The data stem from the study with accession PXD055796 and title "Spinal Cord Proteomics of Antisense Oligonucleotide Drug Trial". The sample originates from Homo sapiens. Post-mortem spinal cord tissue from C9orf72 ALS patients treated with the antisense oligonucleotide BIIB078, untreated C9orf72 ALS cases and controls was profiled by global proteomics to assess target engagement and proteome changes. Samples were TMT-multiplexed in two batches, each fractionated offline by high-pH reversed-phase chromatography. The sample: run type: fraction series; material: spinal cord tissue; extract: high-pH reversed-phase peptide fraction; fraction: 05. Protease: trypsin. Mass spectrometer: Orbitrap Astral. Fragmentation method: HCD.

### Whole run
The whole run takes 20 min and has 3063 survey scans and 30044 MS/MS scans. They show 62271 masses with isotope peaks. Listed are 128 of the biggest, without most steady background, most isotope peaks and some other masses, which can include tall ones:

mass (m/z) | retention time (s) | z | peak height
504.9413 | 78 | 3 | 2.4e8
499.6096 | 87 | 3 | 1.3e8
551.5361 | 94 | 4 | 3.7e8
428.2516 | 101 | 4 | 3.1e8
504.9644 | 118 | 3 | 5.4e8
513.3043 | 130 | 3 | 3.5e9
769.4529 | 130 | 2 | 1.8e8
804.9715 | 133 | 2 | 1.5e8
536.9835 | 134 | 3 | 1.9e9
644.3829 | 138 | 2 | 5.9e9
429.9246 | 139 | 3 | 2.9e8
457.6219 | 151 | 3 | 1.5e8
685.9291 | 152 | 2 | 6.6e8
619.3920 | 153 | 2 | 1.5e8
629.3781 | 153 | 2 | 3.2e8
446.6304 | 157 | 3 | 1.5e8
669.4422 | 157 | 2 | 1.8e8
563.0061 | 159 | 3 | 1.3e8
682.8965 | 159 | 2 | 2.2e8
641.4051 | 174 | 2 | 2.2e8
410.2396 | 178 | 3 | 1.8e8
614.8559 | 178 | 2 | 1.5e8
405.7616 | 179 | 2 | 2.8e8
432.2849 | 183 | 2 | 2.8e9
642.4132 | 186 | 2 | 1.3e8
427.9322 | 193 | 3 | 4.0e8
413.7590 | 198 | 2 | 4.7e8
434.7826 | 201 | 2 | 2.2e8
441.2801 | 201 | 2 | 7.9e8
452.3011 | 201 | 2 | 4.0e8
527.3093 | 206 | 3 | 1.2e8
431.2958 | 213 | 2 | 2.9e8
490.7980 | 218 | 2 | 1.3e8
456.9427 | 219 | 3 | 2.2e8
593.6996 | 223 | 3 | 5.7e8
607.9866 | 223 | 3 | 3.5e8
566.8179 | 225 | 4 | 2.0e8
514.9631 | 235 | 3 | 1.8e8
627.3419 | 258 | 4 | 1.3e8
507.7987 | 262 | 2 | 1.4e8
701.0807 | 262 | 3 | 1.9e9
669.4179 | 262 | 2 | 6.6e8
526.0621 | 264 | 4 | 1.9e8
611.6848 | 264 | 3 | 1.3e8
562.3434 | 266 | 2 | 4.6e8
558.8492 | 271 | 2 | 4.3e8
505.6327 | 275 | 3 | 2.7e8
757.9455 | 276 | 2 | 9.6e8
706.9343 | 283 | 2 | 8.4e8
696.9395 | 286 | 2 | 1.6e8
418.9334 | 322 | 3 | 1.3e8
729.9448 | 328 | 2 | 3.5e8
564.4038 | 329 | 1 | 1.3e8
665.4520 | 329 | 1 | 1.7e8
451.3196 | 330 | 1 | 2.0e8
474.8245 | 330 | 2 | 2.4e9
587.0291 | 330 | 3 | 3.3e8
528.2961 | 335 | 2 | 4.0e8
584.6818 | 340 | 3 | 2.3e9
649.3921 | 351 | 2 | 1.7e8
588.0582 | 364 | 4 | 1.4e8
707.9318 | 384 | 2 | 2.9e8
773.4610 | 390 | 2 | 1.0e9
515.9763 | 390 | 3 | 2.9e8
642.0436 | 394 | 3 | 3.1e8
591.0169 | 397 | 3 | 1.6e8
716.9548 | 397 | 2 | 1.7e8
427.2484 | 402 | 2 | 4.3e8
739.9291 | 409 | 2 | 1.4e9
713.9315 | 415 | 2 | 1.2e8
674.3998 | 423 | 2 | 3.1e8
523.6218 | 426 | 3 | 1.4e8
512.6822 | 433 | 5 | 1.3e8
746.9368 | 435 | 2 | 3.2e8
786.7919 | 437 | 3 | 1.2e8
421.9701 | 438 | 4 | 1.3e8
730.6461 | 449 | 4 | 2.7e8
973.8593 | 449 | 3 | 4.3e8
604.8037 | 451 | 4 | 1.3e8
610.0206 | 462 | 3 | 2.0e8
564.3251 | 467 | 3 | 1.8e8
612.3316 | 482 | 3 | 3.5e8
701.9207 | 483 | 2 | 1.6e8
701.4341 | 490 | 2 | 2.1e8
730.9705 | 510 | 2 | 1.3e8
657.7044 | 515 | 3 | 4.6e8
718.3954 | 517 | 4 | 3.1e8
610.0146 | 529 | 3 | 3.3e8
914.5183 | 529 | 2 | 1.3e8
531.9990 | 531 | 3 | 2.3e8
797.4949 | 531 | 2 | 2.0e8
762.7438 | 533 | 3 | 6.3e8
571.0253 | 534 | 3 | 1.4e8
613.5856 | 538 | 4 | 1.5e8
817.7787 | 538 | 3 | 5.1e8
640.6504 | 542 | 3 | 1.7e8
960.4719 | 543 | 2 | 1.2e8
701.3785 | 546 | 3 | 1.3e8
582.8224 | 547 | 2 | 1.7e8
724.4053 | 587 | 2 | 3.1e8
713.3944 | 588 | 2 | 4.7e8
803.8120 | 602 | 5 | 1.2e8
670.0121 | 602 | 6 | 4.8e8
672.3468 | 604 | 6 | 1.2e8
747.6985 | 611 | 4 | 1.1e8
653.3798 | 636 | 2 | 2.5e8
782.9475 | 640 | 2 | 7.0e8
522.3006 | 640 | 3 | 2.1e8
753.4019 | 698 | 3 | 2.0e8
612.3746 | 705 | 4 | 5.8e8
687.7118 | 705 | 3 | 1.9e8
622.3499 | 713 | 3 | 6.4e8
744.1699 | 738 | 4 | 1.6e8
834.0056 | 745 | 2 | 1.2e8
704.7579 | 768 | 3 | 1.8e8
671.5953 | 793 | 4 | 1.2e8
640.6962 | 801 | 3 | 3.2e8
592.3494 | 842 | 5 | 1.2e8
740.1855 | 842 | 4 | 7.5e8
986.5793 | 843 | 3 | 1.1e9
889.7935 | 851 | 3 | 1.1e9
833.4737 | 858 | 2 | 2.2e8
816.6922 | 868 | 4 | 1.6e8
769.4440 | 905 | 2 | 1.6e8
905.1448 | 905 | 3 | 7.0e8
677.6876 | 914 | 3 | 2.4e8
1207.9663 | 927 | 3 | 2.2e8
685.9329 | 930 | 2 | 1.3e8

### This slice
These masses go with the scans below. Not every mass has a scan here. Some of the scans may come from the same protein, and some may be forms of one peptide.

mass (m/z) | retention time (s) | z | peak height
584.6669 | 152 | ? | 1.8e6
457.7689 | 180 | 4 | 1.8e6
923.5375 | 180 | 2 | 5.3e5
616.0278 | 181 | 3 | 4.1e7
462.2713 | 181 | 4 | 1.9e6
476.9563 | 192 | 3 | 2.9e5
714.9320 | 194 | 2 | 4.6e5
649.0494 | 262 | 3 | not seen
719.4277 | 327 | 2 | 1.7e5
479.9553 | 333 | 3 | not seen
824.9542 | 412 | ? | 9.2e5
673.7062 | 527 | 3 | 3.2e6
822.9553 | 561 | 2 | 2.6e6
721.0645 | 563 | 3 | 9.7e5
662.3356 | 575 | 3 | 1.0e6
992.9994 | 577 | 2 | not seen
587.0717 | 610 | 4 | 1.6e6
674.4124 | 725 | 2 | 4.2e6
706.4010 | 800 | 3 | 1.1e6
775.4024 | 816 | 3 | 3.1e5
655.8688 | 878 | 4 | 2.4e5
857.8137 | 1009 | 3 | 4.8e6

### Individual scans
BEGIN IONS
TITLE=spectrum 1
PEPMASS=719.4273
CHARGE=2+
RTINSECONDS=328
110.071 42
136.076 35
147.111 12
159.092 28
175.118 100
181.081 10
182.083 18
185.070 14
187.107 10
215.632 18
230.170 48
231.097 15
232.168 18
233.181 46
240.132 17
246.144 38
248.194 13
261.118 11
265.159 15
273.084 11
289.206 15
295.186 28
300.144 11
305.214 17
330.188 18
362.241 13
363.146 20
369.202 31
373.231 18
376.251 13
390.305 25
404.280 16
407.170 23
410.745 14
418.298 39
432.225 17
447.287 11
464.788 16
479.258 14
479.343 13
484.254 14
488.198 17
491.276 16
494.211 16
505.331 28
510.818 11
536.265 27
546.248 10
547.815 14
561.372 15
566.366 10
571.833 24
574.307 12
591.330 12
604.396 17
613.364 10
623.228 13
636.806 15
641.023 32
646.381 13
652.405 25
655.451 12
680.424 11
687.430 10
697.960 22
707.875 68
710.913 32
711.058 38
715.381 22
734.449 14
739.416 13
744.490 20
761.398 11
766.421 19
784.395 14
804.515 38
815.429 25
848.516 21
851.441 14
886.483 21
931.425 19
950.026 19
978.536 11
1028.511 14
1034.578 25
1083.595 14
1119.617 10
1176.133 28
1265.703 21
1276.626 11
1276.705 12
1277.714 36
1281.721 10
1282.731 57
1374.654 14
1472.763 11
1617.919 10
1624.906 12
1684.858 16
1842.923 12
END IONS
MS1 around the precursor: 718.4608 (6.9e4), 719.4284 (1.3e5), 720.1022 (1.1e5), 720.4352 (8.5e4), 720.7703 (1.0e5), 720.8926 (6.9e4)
What each peak is:
y1 175.118
y3 369.202
y9 1034.578
b1 404.280
b4 744.490
p-NH3(2+) 710.913
immonium H 110.071
whole tag 305.214
Putative peptide: (+304.21)-VVQLLPDGHR
Confidence: 85%

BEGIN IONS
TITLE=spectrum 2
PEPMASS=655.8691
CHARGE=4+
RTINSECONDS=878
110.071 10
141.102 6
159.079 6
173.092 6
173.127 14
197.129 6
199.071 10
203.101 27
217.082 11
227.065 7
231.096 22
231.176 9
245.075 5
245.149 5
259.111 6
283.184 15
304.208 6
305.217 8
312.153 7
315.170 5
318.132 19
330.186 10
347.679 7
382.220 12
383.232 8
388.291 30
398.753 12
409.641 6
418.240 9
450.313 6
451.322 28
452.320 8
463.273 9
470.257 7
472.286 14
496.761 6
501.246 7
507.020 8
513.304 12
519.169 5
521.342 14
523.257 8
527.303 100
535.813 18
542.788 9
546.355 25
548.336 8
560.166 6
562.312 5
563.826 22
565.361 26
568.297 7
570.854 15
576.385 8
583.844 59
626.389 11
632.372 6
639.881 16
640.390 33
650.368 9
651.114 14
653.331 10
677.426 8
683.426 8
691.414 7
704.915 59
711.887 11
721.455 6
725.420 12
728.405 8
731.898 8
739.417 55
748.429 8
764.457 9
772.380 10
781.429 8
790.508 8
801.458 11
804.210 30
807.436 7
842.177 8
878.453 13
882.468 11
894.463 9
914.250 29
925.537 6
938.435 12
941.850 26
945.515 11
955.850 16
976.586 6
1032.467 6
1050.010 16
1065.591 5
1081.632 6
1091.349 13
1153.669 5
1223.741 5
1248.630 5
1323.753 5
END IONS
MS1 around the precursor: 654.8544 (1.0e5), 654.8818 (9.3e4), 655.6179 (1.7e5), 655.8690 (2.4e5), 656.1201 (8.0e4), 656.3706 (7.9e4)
What each peak is:
y1 451.322
y2 565.361
y2(2+) 283.184
y4 781.429
b2 546.355
b3 683.426
b4(2+) 398.753
b5 925.537
b5(2+) 463.273
b6(2+) 527.303
b7(2+) 583.844
b8(2+) 640.390
b9(2+) 704.915
b10(2+) 748.429
y2-NH3 548.336
y4-H2O(2+) 382.220
b10-H2O(2+) 739.417
p-H2O(4+) 651.114
immonium H 110.071
Putative peptide: (+304.21)-IQHLEQLLESITESENK(+304.21) as its M+1 isotope
Confidence: 99%

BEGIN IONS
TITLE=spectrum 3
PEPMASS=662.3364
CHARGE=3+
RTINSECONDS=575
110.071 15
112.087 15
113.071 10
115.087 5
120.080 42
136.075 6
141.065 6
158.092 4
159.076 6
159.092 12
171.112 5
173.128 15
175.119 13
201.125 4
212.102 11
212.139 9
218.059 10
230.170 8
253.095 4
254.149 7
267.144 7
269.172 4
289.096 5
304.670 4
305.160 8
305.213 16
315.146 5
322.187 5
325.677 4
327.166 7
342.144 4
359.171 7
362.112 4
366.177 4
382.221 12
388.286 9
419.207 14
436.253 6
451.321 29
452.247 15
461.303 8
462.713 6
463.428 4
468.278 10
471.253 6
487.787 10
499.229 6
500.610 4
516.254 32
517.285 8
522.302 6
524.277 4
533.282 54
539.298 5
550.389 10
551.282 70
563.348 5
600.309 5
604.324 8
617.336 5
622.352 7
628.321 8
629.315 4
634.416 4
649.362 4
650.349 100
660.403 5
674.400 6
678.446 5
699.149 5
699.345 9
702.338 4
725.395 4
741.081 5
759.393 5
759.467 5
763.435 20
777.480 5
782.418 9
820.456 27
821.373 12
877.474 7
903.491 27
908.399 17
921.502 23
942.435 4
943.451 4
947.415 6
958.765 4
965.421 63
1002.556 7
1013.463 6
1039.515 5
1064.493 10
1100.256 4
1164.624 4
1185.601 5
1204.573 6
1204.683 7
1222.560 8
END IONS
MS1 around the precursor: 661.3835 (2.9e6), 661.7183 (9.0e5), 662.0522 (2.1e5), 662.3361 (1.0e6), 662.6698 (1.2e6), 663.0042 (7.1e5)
What each peak is:
y1 175.119
y2 322.187
y4 533.282
y4(2+) 267.144
y5 604.324
y7 821.373
y8 908.399
y9 965.421
y10 1064.493
y12 1222.560
b1 436.253
b2 551.282
b3 650.349
b4 763.435
b5 820.456
b6 921.502
b9 1164.624
y1-NH3 158.092
y2-NH3 305.160
y3-NH3 419.207
y4-NH3 516.254
y9-H2O 947.415
b6-H2O 903.491
b7-H2O 1002.556
a3 622.352
int GT-H2O 141.065
int GT 159.076
int LG 171.112
int TV-CO 173.128
int TV 201.125
int PN 212.102
int C(+57.02)G 218.059
int C(+57.02)GA 289.096
int PNF 359.171
int GSC(+57.02)G 362.112
immonium R-NH3 112.087
immonium F 120.080
whole tag 305.213
Putative peptide: (+304.21)-MDVLGTVGSC(+57.02)GAPNFR
Confidence: 99%
Probably mixed in: (+304.21)-YC(+57.02)AQDAFFQVK(+304.21), charge 3, m/z 662.35; its peaks: y1 451.321, y2 550.389, y3 678.446, b3 699.345, b5 942.435, b6 1013.463

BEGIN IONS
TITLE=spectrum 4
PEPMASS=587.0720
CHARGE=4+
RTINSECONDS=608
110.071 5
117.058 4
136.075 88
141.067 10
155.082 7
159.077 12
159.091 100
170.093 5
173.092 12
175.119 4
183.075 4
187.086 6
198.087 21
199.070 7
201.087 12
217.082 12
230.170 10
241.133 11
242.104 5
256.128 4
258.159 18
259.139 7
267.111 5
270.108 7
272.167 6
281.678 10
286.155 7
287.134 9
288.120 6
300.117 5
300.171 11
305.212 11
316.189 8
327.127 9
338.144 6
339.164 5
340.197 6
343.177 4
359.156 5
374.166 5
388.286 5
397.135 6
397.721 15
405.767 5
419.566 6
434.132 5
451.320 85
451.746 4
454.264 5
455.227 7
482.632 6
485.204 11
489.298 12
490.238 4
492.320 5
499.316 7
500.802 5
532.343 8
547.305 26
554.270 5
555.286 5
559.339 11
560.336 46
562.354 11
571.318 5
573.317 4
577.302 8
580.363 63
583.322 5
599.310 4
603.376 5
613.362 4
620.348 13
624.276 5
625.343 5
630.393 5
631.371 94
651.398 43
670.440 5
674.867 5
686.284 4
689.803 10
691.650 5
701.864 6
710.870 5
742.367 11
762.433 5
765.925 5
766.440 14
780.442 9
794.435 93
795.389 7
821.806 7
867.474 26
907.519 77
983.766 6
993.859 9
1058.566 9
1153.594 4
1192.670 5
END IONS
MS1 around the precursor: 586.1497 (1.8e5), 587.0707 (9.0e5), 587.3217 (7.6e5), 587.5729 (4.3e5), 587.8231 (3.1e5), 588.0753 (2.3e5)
What each peak is:
y1 451.320
y2 580.363
y3 651.398
y4 780.442
y5 867.474
y9 1153.594
y9(2+) 577.302
b2 489.298
b3 560.336
b4 631.371
b5 794.435
b6 907.519
b8 1192.670
y2-H2O 562.354
y2-H2O(2+) 281.678
y4-H2O 762.433
y11-H2O(2+) 710.870
b4-H2O 613.362
a3 532.343
a4 603.376
a5 766.440
int SA-H2O 141.067
int SA 159.077
int EA-CO 173.092
int EA-H2O 183.075
int SE-H2O 199.070
int EA 201.087
int SE 217.082
int WV-CO 258.159
int ASE-H2O 270.108
int WV 286.155
int GTGA 287.134
int ASE 288.120
int LW 300.171
int WVG 343.177
int ASEA 359.156
immonium Y 136.075
immonium W 159.091
whole tag 305.212
Putative peptide: (+304.21)-PSAAYLWVGTGASEAEK(+304.21)
Confidence: 99%

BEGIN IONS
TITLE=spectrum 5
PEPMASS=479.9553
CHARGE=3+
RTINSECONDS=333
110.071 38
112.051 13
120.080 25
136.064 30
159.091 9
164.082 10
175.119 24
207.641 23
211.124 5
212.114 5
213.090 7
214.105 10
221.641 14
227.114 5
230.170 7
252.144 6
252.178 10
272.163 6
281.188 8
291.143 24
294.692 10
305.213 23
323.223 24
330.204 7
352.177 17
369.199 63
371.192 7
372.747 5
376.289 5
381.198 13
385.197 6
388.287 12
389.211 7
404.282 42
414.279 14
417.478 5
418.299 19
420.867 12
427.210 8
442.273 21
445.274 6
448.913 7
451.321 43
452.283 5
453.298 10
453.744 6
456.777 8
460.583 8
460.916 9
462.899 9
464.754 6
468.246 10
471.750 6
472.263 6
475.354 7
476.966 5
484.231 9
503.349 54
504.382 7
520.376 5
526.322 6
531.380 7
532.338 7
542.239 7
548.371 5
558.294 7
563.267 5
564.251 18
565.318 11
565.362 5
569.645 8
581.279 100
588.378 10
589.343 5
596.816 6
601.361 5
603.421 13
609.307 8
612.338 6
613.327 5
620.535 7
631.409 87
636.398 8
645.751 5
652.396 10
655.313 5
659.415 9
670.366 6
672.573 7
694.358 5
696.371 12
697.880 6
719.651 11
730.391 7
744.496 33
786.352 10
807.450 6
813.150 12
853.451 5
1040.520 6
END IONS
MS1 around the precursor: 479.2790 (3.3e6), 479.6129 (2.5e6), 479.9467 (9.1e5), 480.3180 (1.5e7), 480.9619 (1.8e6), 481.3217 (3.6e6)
The same neutral mass as scan 1, in a different charge state and at about the same time. Shared peaks include that scan's b1, b4, y1 and y3.
What each peak is:
y1 175.119
y3 369.199
y4 484.231
y5 581.279
y5(2+) 291.143
y6 694.358
y7 807.450
b1 404.282
b2 503.349
b3 631.409
b4 744.496
y5-H2O 563.267
y5-NH3 564.251
a1 376.289
a2 475.354
int QLLP 452.283
immonium H 110.071
whole tag 305.213
Putative peptide: (+304.21)-VVQLLPDGHR
Confidence: 99%

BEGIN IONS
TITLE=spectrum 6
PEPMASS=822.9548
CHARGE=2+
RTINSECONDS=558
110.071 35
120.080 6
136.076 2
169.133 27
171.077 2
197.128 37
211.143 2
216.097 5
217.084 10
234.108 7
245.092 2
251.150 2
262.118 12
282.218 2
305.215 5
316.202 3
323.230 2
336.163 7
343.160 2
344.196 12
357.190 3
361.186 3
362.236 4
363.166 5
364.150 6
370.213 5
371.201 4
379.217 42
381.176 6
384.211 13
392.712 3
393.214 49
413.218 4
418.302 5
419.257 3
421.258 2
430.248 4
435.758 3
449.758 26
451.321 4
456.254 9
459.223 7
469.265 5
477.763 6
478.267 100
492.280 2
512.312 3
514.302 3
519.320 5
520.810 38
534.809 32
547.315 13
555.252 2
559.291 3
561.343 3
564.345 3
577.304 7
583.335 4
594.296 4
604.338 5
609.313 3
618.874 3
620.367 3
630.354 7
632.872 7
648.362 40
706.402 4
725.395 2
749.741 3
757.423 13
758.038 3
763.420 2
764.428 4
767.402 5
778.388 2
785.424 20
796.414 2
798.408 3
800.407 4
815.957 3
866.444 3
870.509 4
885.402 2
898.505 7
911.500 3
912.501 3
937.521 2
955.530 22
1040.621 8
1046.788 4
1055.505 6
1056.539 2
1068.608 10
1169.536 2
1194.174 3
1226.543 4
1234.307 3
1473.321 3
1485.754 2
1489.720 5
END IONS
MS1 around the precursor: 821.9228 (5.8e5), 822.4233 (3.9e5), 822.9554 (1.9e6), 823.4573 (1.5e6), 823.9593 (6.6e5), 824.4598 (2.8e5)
What each peak is:
y2 234.108
y3 381.176
b1 362.236
b2 419.257
b3 547.315
b4 648.362
b5 785.424
b6 898.505
b6(2+) 449.758
b7 955.530
b7(2+) 478.267
b8 1068.608
b8(2+) 534.809
b9(2+) 583.335
b10(2+) 632.872
b11(2+) 706.402
b12(2+) 763.420
y2-H2O 216.097
y2-NH3 217.084
y3-H2O 363.166
y3-NH3 364.150
y5-H2O 559.291
b4-H2O 630.354
b7-H2O 937.521
b7-H2O(2+) 469.265
a3 519.320
a4 620.367
a5 757.423
a6 870.509
a8 1040.621
int PV-CO 169.133
int PV 197.128
int LP 211.143
int HL 251.150
int FN 262.118
int PVF 344.196
int VFN 361.186
int HLGL 421.258
immonium H 110.071
immonium F 120.080
whole tag 305.215
Putative peptide: (+304.21)-GGQTHLGLPVFNT
Confidence: 99%

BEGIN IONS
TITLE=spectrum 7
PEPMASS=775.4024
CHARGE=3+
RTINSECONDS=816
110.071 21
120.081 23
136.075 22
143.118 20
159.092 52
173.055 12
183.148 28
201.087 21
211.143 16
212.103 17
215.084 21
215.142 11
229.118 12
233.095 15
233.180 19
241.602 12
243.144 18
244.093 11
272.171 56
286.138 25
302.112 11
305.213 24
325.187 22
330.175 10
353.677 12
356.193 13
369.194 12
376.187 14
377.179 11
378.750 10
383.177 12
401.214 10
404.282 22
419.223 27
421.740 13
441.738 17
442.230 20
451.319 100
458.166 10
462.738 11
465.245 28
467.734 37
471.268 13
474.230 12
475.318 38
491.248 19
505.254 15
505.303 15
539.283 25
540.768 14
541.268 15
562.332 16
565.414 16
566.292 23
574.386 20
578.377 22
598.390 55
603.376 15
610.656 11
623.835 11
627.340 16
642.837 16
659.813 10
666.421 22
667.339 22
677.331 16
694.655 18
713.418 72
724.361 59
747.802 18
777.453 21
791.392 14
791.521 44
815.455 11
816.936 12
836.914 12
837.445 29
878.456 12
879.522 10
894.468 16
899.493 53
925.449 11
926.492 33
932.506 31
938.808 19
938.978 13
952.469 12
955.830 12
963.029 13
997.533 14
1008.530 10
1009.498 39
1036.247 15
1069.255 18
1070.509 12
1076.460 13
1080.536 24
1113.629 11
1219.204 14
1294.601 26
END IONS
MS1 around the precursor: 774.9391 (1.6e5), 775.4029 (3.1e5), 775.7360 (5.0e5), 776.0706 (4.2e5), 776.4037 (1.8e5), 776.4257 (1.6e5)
What each peak is:
y1 451.319
y2 598.390
y3 713.418
y4 899.493
y6 1113.629
b1 465.245
b2 566.292
b3 667.339
b4 724.361
b5 837.445
b6 952.469
b7 1009.498
b8 1080.536
y4-NH3(2+) 441.738
b10-H2O 1294.601
int DGA 244.093
int GID 286.138
immonium F 120.081
immonium W 159.092
whole tag 305.213
Putative peptide: (+304.21)-C(+57.02)TTGIDGAMTIWDFK(+304.21)
Confidence: 99%

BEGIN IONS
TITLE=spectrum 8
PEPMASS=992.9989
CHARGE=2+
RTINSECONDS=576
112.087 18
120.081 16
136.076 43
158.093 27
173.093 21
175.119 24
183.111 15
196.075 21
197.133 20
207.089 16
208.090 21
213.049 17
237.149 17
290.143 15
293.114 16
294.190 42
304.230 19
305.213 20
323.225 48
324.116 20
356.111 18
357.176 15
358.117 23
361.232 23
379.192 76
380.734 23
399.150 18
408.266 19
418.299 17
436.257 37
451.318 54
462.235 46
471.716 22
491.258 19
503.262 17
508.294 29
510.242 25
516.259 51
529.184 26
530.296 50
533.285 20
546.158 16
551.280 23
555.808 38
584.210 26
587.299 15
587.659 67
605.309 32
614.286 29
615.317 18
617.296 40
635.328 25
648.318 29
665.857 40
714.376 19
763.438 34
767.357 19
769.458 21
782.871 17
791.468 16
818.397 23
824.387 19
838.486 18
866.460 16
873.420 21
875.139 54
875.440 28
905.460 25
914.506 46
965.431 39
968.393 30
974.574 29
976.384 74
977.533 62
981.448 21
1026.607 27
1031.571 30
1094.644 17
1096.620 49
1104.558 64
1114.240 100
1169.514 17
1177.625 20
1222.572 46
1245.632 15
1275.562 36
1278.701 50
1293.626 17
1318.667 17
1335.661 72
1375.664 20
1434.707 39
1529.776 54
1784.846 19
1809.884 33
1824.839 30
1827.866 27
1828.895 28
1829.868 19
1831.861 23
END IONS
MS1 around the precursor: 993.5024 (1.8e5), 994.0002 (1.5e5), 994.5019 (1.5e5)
Same neutral mass as scan 3, at another charge and at about the same time. Recurring here: scan 3's b1, b2, b4, y1, y4, y9 and y12.
What each peak is:
y1 175.119
y4 533.285
y9 965.431
y12 1222.572
y13 1335.661
y14 1434.707
b1 436.257
b2 551.280
b4 763.438
y1-NH3 158.093
y4-NH3 516.259
y5-NH3 587.299
a1 408.266
immonium R-NH3 112.087
immonium F 120.081
Putative peptide: (+304.21)-MDVLGTVGSC(+57.02)GAPNFR
Confidence: 90%

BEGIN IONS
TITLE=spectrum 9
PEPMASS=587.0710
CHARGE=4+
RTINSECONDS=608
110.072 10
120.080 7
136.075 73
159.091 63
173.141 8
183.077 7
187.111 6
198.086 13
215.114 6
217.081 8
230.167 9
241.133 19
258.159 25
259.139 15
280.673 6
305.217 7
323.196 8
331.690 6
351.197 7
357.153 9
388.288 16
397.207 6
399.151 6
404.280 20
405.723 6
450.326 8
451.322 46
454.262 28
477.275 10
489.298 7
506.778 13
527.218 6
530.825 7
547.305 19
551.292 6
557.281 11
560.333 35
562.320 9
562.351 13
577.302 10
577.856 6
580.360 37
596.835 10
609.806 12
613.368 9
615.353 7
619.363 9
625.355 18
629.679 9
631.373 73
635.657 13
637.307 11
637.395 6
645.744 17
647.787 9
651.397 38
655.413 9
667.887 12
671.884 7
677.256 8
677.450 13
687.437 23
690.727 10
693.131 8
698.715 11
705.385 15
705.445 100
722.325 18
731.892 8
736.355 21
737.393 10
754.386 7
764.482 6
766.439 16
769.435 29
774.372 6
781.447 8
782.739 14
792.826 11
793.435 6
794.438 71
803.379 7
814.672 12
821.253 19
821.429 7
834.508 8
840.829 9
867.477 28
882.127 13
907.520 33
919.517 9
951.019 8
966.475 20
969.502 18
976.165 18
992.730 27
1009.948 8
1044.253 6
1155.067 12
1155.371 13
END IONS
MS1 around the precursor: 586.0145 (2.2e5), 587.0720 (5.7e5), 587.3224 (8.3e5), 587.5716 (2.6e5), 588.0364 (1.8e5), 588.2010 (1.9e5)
Same precursor as scan 4 and at about the same time. The peaks in common include scan 4's b4, b5, b6, y1, y2, y3, y5 and y9(2+).
What each peak is:
y1 451.322
y2 580.360
y3 651.397
y5 867.477
y9(2+) 577.302
b2 489.298
b3 560.333
b4 631.373
b5 794.438
b6 907.520
y2-H2O 562.351
b4-H2O 613.368
a5 766.439
immonium Y 136.075
immonium W 159.091
Putative peptide: (+304.21)-PSAAYLWVGTGASEAEK(+304.21)
Confidence: 99%

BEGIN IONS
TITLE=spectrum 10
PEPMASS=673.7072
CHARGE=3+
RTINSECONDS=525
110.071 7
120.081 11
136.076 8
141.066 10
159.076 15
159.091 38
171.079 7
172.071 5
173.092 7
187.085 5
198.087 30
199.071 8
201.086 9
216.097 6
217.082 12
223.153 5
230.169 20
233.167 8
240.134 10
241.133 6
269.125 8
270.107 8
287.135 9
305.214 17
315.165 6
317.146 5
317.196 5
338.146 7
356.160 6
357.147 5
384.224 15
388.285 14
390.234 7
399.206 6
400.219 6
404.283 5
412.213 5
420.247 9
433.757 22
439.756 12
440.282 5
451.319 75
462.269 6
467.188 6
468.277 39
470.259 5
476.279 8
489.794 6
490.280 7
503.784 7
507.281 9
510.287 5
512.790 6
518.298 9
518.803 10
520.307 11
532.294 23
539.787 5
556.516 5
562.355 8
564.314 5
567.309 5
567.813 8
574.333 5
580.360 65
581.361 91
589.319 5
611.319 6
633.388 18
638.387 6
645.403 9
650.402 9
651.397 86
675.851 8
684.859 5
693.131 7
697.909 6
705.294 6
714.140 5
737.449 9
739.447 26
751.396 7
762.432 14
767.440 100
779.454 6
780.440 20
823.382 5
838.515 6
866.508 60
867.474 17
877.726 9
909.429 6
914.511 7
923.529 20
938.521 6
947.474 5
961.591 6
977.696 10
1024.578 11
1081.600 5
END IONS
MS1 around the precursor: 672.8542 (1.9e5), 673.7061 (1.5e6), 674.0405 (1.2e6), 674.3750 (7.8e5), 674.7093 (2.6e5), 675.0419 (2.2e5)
Against scan 9, the neutral mass is about 326.16 Da lighter. The peaks in common include that scan's y1, y2, y3 and y5. Moved by the same mass: that scan's b5 to 468.277 (b1 here), b6 to 581.361 (b2 here).
What each peak is:
y1 451.319
y2 580.360
y3 651.397
y4 780.440
y5 867.474
b1 468.277
b2 581.361
b3 767.440
b4 866.508
b5 923.529
b6 1024.578
b7 1081.600
y2-H2O 562.355
y3-H2O 633.388
y3-H2O(2+) 317.196
y4-H2O 762.432
y8-H2O(2+) 539.787
a1 440.282
a3 739.447
a4 838.515
int GT-H2O 141.066
int GT 159.076
int EA-CO 173.092
int GTG-H2O 198.087
int SE-H2O 199.071
int EA 201.086
int GTG 216.097
int SE 217.082
int GTGA 287.135
int VGTG 315.165
int TGAS 317.146
immonium Y 136.076
immonium W 159.091
whole tag 305.214
Putative peptide: (+304.21)-YLWVGTGASEAEK(+304.21)
Confidence: 99%

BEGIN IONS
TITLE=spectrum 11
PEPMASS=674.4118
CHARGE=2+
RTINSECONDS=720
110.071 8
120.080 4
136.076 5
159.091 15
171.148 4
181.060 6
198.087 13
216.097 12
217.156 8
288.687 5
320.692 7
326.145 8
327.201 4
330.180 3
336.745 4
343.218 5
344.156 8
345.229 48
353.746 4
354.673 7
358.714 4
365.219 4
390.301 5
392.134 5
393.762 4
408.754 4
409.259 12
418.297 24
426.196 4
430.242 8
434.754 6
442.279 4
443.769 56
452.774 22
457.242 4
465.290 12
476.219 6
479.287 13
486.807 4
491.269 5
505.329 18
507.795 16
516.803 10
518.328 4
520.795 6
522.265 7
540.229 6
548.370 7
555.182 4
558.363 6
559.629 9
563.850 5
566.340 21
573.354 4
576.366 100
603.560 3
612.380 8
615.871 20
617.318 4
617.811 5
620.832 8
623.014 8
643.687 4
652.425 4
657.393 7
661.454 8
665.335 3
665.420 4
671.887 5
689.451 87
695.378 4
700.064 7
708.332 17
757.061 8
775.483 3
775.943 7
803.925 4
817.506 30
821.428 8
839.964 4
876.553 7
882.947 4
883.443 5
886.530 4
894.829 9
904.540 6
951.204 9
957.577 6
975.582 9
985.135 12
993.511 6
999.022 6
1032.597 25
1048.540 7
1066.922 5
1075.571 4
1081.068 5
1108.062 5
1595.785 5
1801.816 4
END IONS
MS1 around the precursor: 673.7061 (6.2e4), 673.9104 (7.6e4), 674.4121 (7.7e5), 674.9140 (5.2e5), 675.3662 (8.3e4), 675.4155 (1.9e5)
What each peak is:
y2 217.156
b1 418.297
b2 505.329
b3 576.366
b4 689.451
b5 817.506
b6 904.540
b7 975.582
b8 1032.597
b6-H2O 886.530
a1 390.301
a3 548.370
a4 661.454
int SAG-H2O 198.087
int SAG 216.097
int AGVV 327.201
int QSAG 344.156
Putative peptide: (+304.21)-ISALQSAGVVV
Confidence: 99%

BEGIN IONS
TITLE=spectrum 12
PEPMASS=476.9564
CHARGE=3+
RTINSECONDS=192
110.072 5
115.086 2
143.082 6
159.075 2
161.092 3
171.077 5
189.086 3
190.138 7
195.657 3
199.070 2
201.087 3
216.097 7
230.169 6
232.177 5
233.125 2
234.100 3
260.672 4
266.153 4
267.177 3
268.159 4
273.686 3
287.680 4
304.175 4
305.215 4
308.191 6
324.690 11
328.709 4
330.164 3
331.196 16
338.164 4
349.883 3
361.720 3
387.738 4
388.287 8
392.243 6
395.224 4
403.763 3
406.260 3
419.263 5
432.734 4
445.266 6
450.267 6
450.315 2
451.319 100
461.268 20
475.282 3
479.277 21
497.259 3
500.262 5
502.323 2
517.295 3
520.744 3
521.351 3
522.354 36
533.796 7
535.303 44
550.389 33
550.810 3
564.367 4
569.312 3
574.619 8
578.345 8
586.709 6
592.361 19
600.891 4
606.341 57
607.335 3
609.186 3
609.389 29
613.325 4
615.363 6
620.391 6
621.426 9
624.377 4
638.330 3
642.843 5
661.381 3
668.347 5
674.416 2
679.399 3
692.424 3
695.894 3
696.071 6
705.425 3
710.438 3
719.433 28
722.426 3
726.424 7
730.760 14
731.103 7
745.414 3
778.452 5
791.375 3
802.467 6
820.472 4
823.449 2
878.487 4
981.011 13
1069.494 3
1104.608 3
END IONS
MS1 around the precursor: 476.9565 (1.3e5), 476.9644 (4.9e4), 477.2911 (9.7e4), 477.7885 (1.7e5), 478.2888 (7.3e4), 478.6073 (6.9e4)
What each peak is:
y1 451.319
y2 522.354
y3 609.389
y4 710.438
b1 406.260
b2 535.303
b3 606.341
b5 820.472
y3-NH3 592.361
y4-H2O 692.424
b2-H2O 517.295
b5-H2O 802.467
a3 578.345
int SA 159.075
int TS-CO 161.092
int TS-H2O 171.077
int TS 189.086
int EA 201.087
whole tag 305.215
Putative peptide: (+304.21)-TEALTSAK(+304.21)
Confidence: 99%

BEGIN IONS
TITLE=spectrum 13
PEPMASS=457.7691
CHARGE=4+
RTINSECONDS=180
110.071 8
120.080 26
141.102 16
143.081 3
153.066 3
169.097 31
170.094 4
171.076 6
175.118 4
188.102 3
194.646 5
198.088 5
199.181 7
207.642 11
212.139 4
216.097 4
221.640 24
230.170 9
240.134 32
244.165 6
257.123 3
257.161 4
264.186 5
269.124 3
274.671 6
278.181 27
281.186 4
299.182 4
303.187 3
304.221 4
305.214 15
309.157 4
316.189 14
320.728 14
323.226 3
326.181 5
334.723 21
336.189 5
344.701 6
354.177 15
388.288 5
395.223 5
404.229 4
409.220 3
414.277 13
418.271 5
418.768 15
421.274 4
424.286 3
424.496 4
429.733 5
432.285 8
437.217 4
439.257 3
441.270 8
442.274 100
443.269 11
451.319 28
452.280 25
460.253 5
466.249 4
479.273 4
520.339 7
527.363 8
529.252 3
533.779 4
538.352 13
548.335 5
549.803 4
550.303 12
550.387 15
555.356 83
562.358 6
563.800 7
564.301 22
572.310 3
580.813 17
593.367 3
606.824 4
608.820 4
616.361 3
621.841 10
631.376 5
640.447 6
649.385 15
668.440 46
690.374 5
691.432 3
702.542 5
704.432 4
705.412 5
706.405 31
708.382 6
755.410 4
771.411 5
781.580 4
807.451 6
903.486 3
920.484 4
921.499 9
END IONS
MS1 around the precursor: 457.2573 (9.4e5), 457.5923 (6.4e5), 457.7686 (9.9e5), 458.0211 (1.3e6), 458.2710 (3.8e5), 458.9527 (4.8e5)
What each peak is:
y1 451.319
y2 538.352
y3 649.385
y4 706.405
y5 807.451
y5(2+) 404.229
y6 921.499
y9(2+) 580.813
b1 442.274
b1(2+) 221.640
b2 555.356
b2(2+) 278.181
b3 668.440
b3(2+) 334.723
b5(2+) 418.768
y2-H2O 520.339
y3-H2O 631.376
y3-H2O(2+) 316.189
y4-H2O(2+) 344.701
y5-H2O(2+) 395.223
y6-H2O 903.486
a1 414.277
a2 527.363
a3 640.447
int PA-CO 141.102
int AA 143.081
int PA 169.097
int NT-CO 188.102
int NT-H2O 198.088
int NT 216.097
int PAA 240.134
int AAN 257.123
int PAAN 354.177
immonium H 110.071
whole tag 305.214
Putative peptide: (+304.21)-HLIPAANTGE(-18.01)SK(+304.21)
Confidence: 80%
Alternative assignments: (+304.21)-HLIPAANTGES(-18.01)K(+304.21) (prob. 5%)
Localization is not certain.

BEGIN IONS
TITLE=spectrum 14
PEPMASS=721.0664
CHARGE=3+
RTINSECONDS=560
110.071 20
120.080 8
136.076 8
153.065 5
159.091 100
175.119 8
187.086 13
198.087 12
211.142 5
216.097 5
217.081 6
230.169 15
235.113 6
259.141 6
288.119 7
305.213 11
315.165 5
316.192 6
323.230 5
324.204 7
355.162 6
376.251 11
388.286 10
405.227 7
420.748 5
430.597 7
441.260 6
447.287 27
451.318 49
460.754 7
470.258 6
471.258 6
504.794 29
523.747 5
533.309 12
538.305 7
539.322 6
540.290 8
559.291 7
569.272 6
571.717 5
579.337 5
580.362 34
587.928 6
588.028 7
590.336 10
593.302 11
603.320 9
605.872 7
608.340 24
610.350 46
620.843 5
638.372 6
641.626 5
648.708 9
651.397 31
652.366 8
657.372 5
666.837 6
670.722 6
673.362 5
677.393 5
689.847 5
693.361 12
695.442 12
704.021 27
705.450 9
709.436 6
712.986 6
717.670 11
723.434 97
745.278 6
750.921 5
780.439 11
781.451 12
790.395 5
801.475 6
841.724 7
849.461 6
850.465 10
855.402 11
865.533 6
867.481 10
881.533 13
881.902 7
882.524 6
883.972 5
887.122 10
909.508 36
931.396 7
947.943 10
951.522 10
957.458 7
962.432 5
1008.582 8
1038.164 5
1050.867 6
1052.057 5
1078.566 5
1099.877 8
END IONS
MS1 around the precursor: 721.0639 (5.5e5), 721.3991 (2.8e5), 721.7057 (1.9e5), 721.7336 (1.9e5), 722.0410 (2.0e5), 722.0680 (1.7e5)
Against scan 10, the neutral mass is about 142.08 Da heavier. The peaks in common include scan 10's y1, y2, y3 and y4. Shifted by that mass: that scan's b1 to 610.350 (b3 here), b2 to 723.434 (b4 here), b3 to 909.508 (b5 here), b4 to 1008.582 (b6 here).
What each peak is:
y1 451.318
y2 580.362
y3 651.397
y4 780.439
b1 376.251
b2 447.287
b3 610.350
b4 723.434
b5 909.508
b6 1008.582
y5-H2O 849.461
y6-H2O(2+) 460.754
y8-H2O 1078.566
a4 695.442
int GTG-H2O 198.087
int GTG 216.097
int SE 217.081
int ASE 288.119
int VGTG 315.165
immonium Y 136.076
immonium W 159.091
whole tag 305.213
Putative peptide: (+304.21)-AAYLWVGTGASEAEK(+304.21)
Confidence: 99%

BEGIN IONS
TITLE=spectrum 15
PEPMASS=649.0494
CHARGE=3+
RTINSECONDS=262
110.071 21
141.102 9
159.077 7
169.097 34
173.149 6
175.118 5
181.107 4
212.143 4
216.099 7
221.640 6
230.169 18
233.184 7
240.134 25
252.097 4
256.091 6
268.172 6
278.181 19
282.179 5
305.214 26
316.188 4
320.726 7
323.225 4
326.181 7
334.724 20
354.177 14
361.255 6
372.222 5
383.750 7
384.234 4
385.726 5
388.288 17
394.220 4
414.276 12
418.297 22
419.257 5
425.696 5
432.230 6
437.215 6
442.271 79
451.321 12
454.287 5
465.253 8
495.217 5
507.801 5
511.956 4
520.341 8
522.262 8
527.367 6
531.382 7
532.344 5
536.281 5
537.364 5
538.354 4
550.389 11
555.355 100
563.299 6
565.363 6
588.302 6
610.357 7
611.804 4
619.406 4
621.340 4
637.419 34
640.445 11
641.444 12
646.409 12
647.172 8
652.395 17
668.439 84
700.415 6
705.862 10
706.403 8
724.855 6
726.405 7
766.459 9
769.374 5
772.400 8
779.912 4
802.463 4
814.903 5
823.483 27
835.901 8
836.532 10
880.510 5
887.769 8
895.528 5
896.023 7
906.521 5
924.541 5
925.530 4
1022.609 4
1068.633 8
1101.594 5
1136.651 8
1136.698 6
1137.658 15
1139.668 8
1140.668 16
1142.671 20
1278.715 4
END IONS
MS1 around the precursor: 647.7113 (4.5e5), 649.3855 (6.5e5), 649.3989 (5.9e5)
What each peak is:
y2 550.389
y3 637.419
y4 766.459
y5 823.483
y6 924.541
b1 442.271
b1(2+) 221.640
b2 555.355
b2(2+) 278.181
b3 668.439
b3(2+) 334.724
b5 836.532
b6(2+) 454.287
y3-H2O 619.406
y6-H2O 906.521
a1 414.276
a2 527.367
a3 640.445
int PA-CO 141.102
int TG 159.077
int PA 169.097
int NT 216.099
int PAA 240.134
int IPA 282.179
int PAAN 354.177
int SK(+304.21) 520.341
int GESK(+304.21) 706.403
immonium H 110.071
whole tag 305.214
Putative peptide: (+304.21)-HLIPAANTGESK(+304.21)V
Confidence: 99%

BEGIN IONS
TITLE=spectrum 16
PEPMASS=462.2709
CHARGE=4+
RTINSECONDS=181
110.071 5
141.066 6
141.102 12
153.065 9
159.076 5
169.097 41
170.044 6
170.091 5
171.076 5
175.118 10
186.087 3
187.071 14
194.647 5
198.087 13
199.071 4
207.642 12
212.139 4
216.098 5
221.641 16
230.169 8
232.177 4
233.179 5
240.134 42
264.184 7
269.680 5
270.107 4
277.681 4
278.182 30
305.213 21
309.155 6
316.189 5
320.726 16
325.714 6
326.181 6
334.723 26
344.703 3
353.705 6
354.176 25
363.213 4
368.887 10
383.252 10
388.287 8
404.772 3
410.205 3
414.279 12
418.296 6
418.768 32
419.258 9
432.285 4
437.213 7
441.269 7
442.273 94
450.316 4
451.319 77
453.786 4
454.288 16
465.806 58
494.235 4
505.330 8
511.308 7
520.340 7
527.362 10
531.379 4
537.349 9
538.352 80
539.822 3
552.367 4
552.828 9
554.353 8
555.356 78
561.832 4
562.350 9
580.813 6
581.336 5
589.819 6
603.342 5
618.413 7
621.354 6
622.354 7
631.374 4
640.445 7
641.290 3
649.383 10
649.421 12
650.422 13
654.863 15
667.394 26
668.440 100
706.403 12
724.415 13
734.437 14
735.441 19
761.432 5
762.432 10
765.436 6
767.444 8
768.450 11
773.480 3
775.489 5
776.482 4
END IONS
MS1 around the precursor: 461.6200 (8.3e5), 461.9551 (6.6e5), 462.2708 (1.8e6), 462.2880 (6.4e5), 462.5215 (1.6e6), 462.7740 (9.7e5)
Against scan 15, the neutral mass is about 99.07 Da lighter. Shared peaks include that scan's b1, b1(2+), b2, b2(2+), b3, b3(2+) and b6(2+). Moved by the same mass: that scan's y2 to 451.319 (y1 here), y3 to 538.352 (y2 here), y4 to 667.394 (y3 here), y5 to 724.415 (y4 here).
What each peak is:
y1 451.319
y2 538.352
y2(2+) 269.680
y3 667.394
y4 724.415
y9(2+) 589.819
b1 442.273
b1(2+) 221.641
b2 555.356
b2(2+) 278.182
b3 668.440
b3(2+) 334.723
b4(2+) 383.252
b5(2+) 418.768
b6(2+) 454.288
b7(2+) 511.308
b8(2+) 561.832
b10(2+) 654.863
y2-H2O 520.340
y3-H2O 649.383
y4-H2O 706.403
y4-H2O(2+) 353.705
y9-H2O(2+) 580.813
b2-H2O 537.349
b3-H2O(2+) 325.714
b8-H2O(2+) 552.828
b9-H2O(2+) 581.336
a1 414.279
a2 527.362
a3 640.445
int TG-H2O 141.066
int PA-CO 141.102
int TG 159.076
int PA 169.097
int AN 186.087
int GE 187.071
int NT-H2O 198.087
int NT 216.098
int PAA 240.134
int PAAN 354.176
immonium H 110.071
whole tag 305.213
Putative peptide: (+304.21)-HLIPAANTGESK(+304.21)
Confidence: 99%

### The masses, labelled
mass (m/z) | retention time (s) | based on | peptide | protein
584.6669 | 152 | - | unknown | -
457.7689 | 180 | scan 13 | (+304.21)-HLIPAANTGE(-18.01)SK(+304.21) (site uncertain) | YWHAE
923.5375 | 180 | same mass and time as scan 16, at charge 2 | (+304.21)-HLIPAANTGESK(+304.21) | YWHAE
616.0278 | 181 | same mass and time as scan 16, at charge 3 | (+304.21)-HLIPAANTGESK(+304.21) | YWHAE
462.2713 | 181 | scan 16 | (+304.21)-HLIPAANTGESK(+304.21) | YWHAE
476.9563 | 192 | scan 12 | (+304.21)-TEALTSAK(+304.21) | GSN
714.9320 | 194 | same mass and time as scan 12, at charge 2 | (+304.21)-TEALTSAK(+304.21) | GSN
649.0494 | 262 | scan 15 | (+304.21)-HLIPAANTGESK(+304.21)V | YWHAE
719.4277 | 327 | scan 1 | (+304.21)-VVQLLPDGHR | PALD1
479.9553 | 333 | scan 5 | (+304.21)-VVQLLPDGHR | PALD1
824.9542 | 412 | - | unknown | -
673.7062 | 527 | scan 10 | (+304.21)-YLWVGTGASEAEK(+304.21) | GSN
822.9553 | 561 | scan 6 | (+304.21)-GGQTHLGLPVFNT | SUCLG1
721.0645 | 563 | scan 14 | (+304.21)-AAYLWVGTGASEAEK(+304.21) | GSN
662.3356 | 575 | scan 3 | (+304.21)-MDVLGTVGSC(+57.02)GAPNFR | PALD1
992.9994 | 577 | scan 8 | (+304.21)-MDVLGTVGSC(+57.02)GAPNFR | PALD1
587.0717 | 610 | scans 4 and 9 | (+304.21)-PSAAYLWVGTGASEAEK(+304.21) | GSN
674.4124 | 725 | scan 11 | (+304.21)-ISALQSAGVVV | SUCLG1
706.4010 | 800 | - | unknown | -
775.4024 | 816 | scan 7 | (+304.21)-C(+57.02)TTGIDGAMTIWDFK(+304.21) | ARPC1A
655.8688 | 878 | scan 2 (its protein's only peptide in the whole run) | (+304.21)-IQHLEQLLESITESENK(+304.21) as its M+1 isotope | SYNE2 (rests on one peptide)
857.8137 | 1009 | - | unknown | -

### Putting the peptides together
- Scans 1, 3, 5 and 8: 2 peptides of Paladin (PALD1, Q9ULE6). These scans cover residues 109-124 and 712-721 of its 856 residues.
- Scans 4, 9, 10, 12 and 14: 4 peptides of Gelsolin (GSN, P06396). These scans cover residues 599-615 and 721-728 of its 782 residues.
- Scans 6 and 11: 2 peptides of Succinate--CoA ligase [ADP/GDP-forming] subunit alpha, mitochondrial (SUCLG1, P53597). These scans cover residues 91-103 and 315-325 of its 346 residues.
- Scans 13, 15 and 16: 2 peptides of 14-3-3 protein epsilon (YWHAE, P62258). These scans cover residues 107-119 of its 255 residues.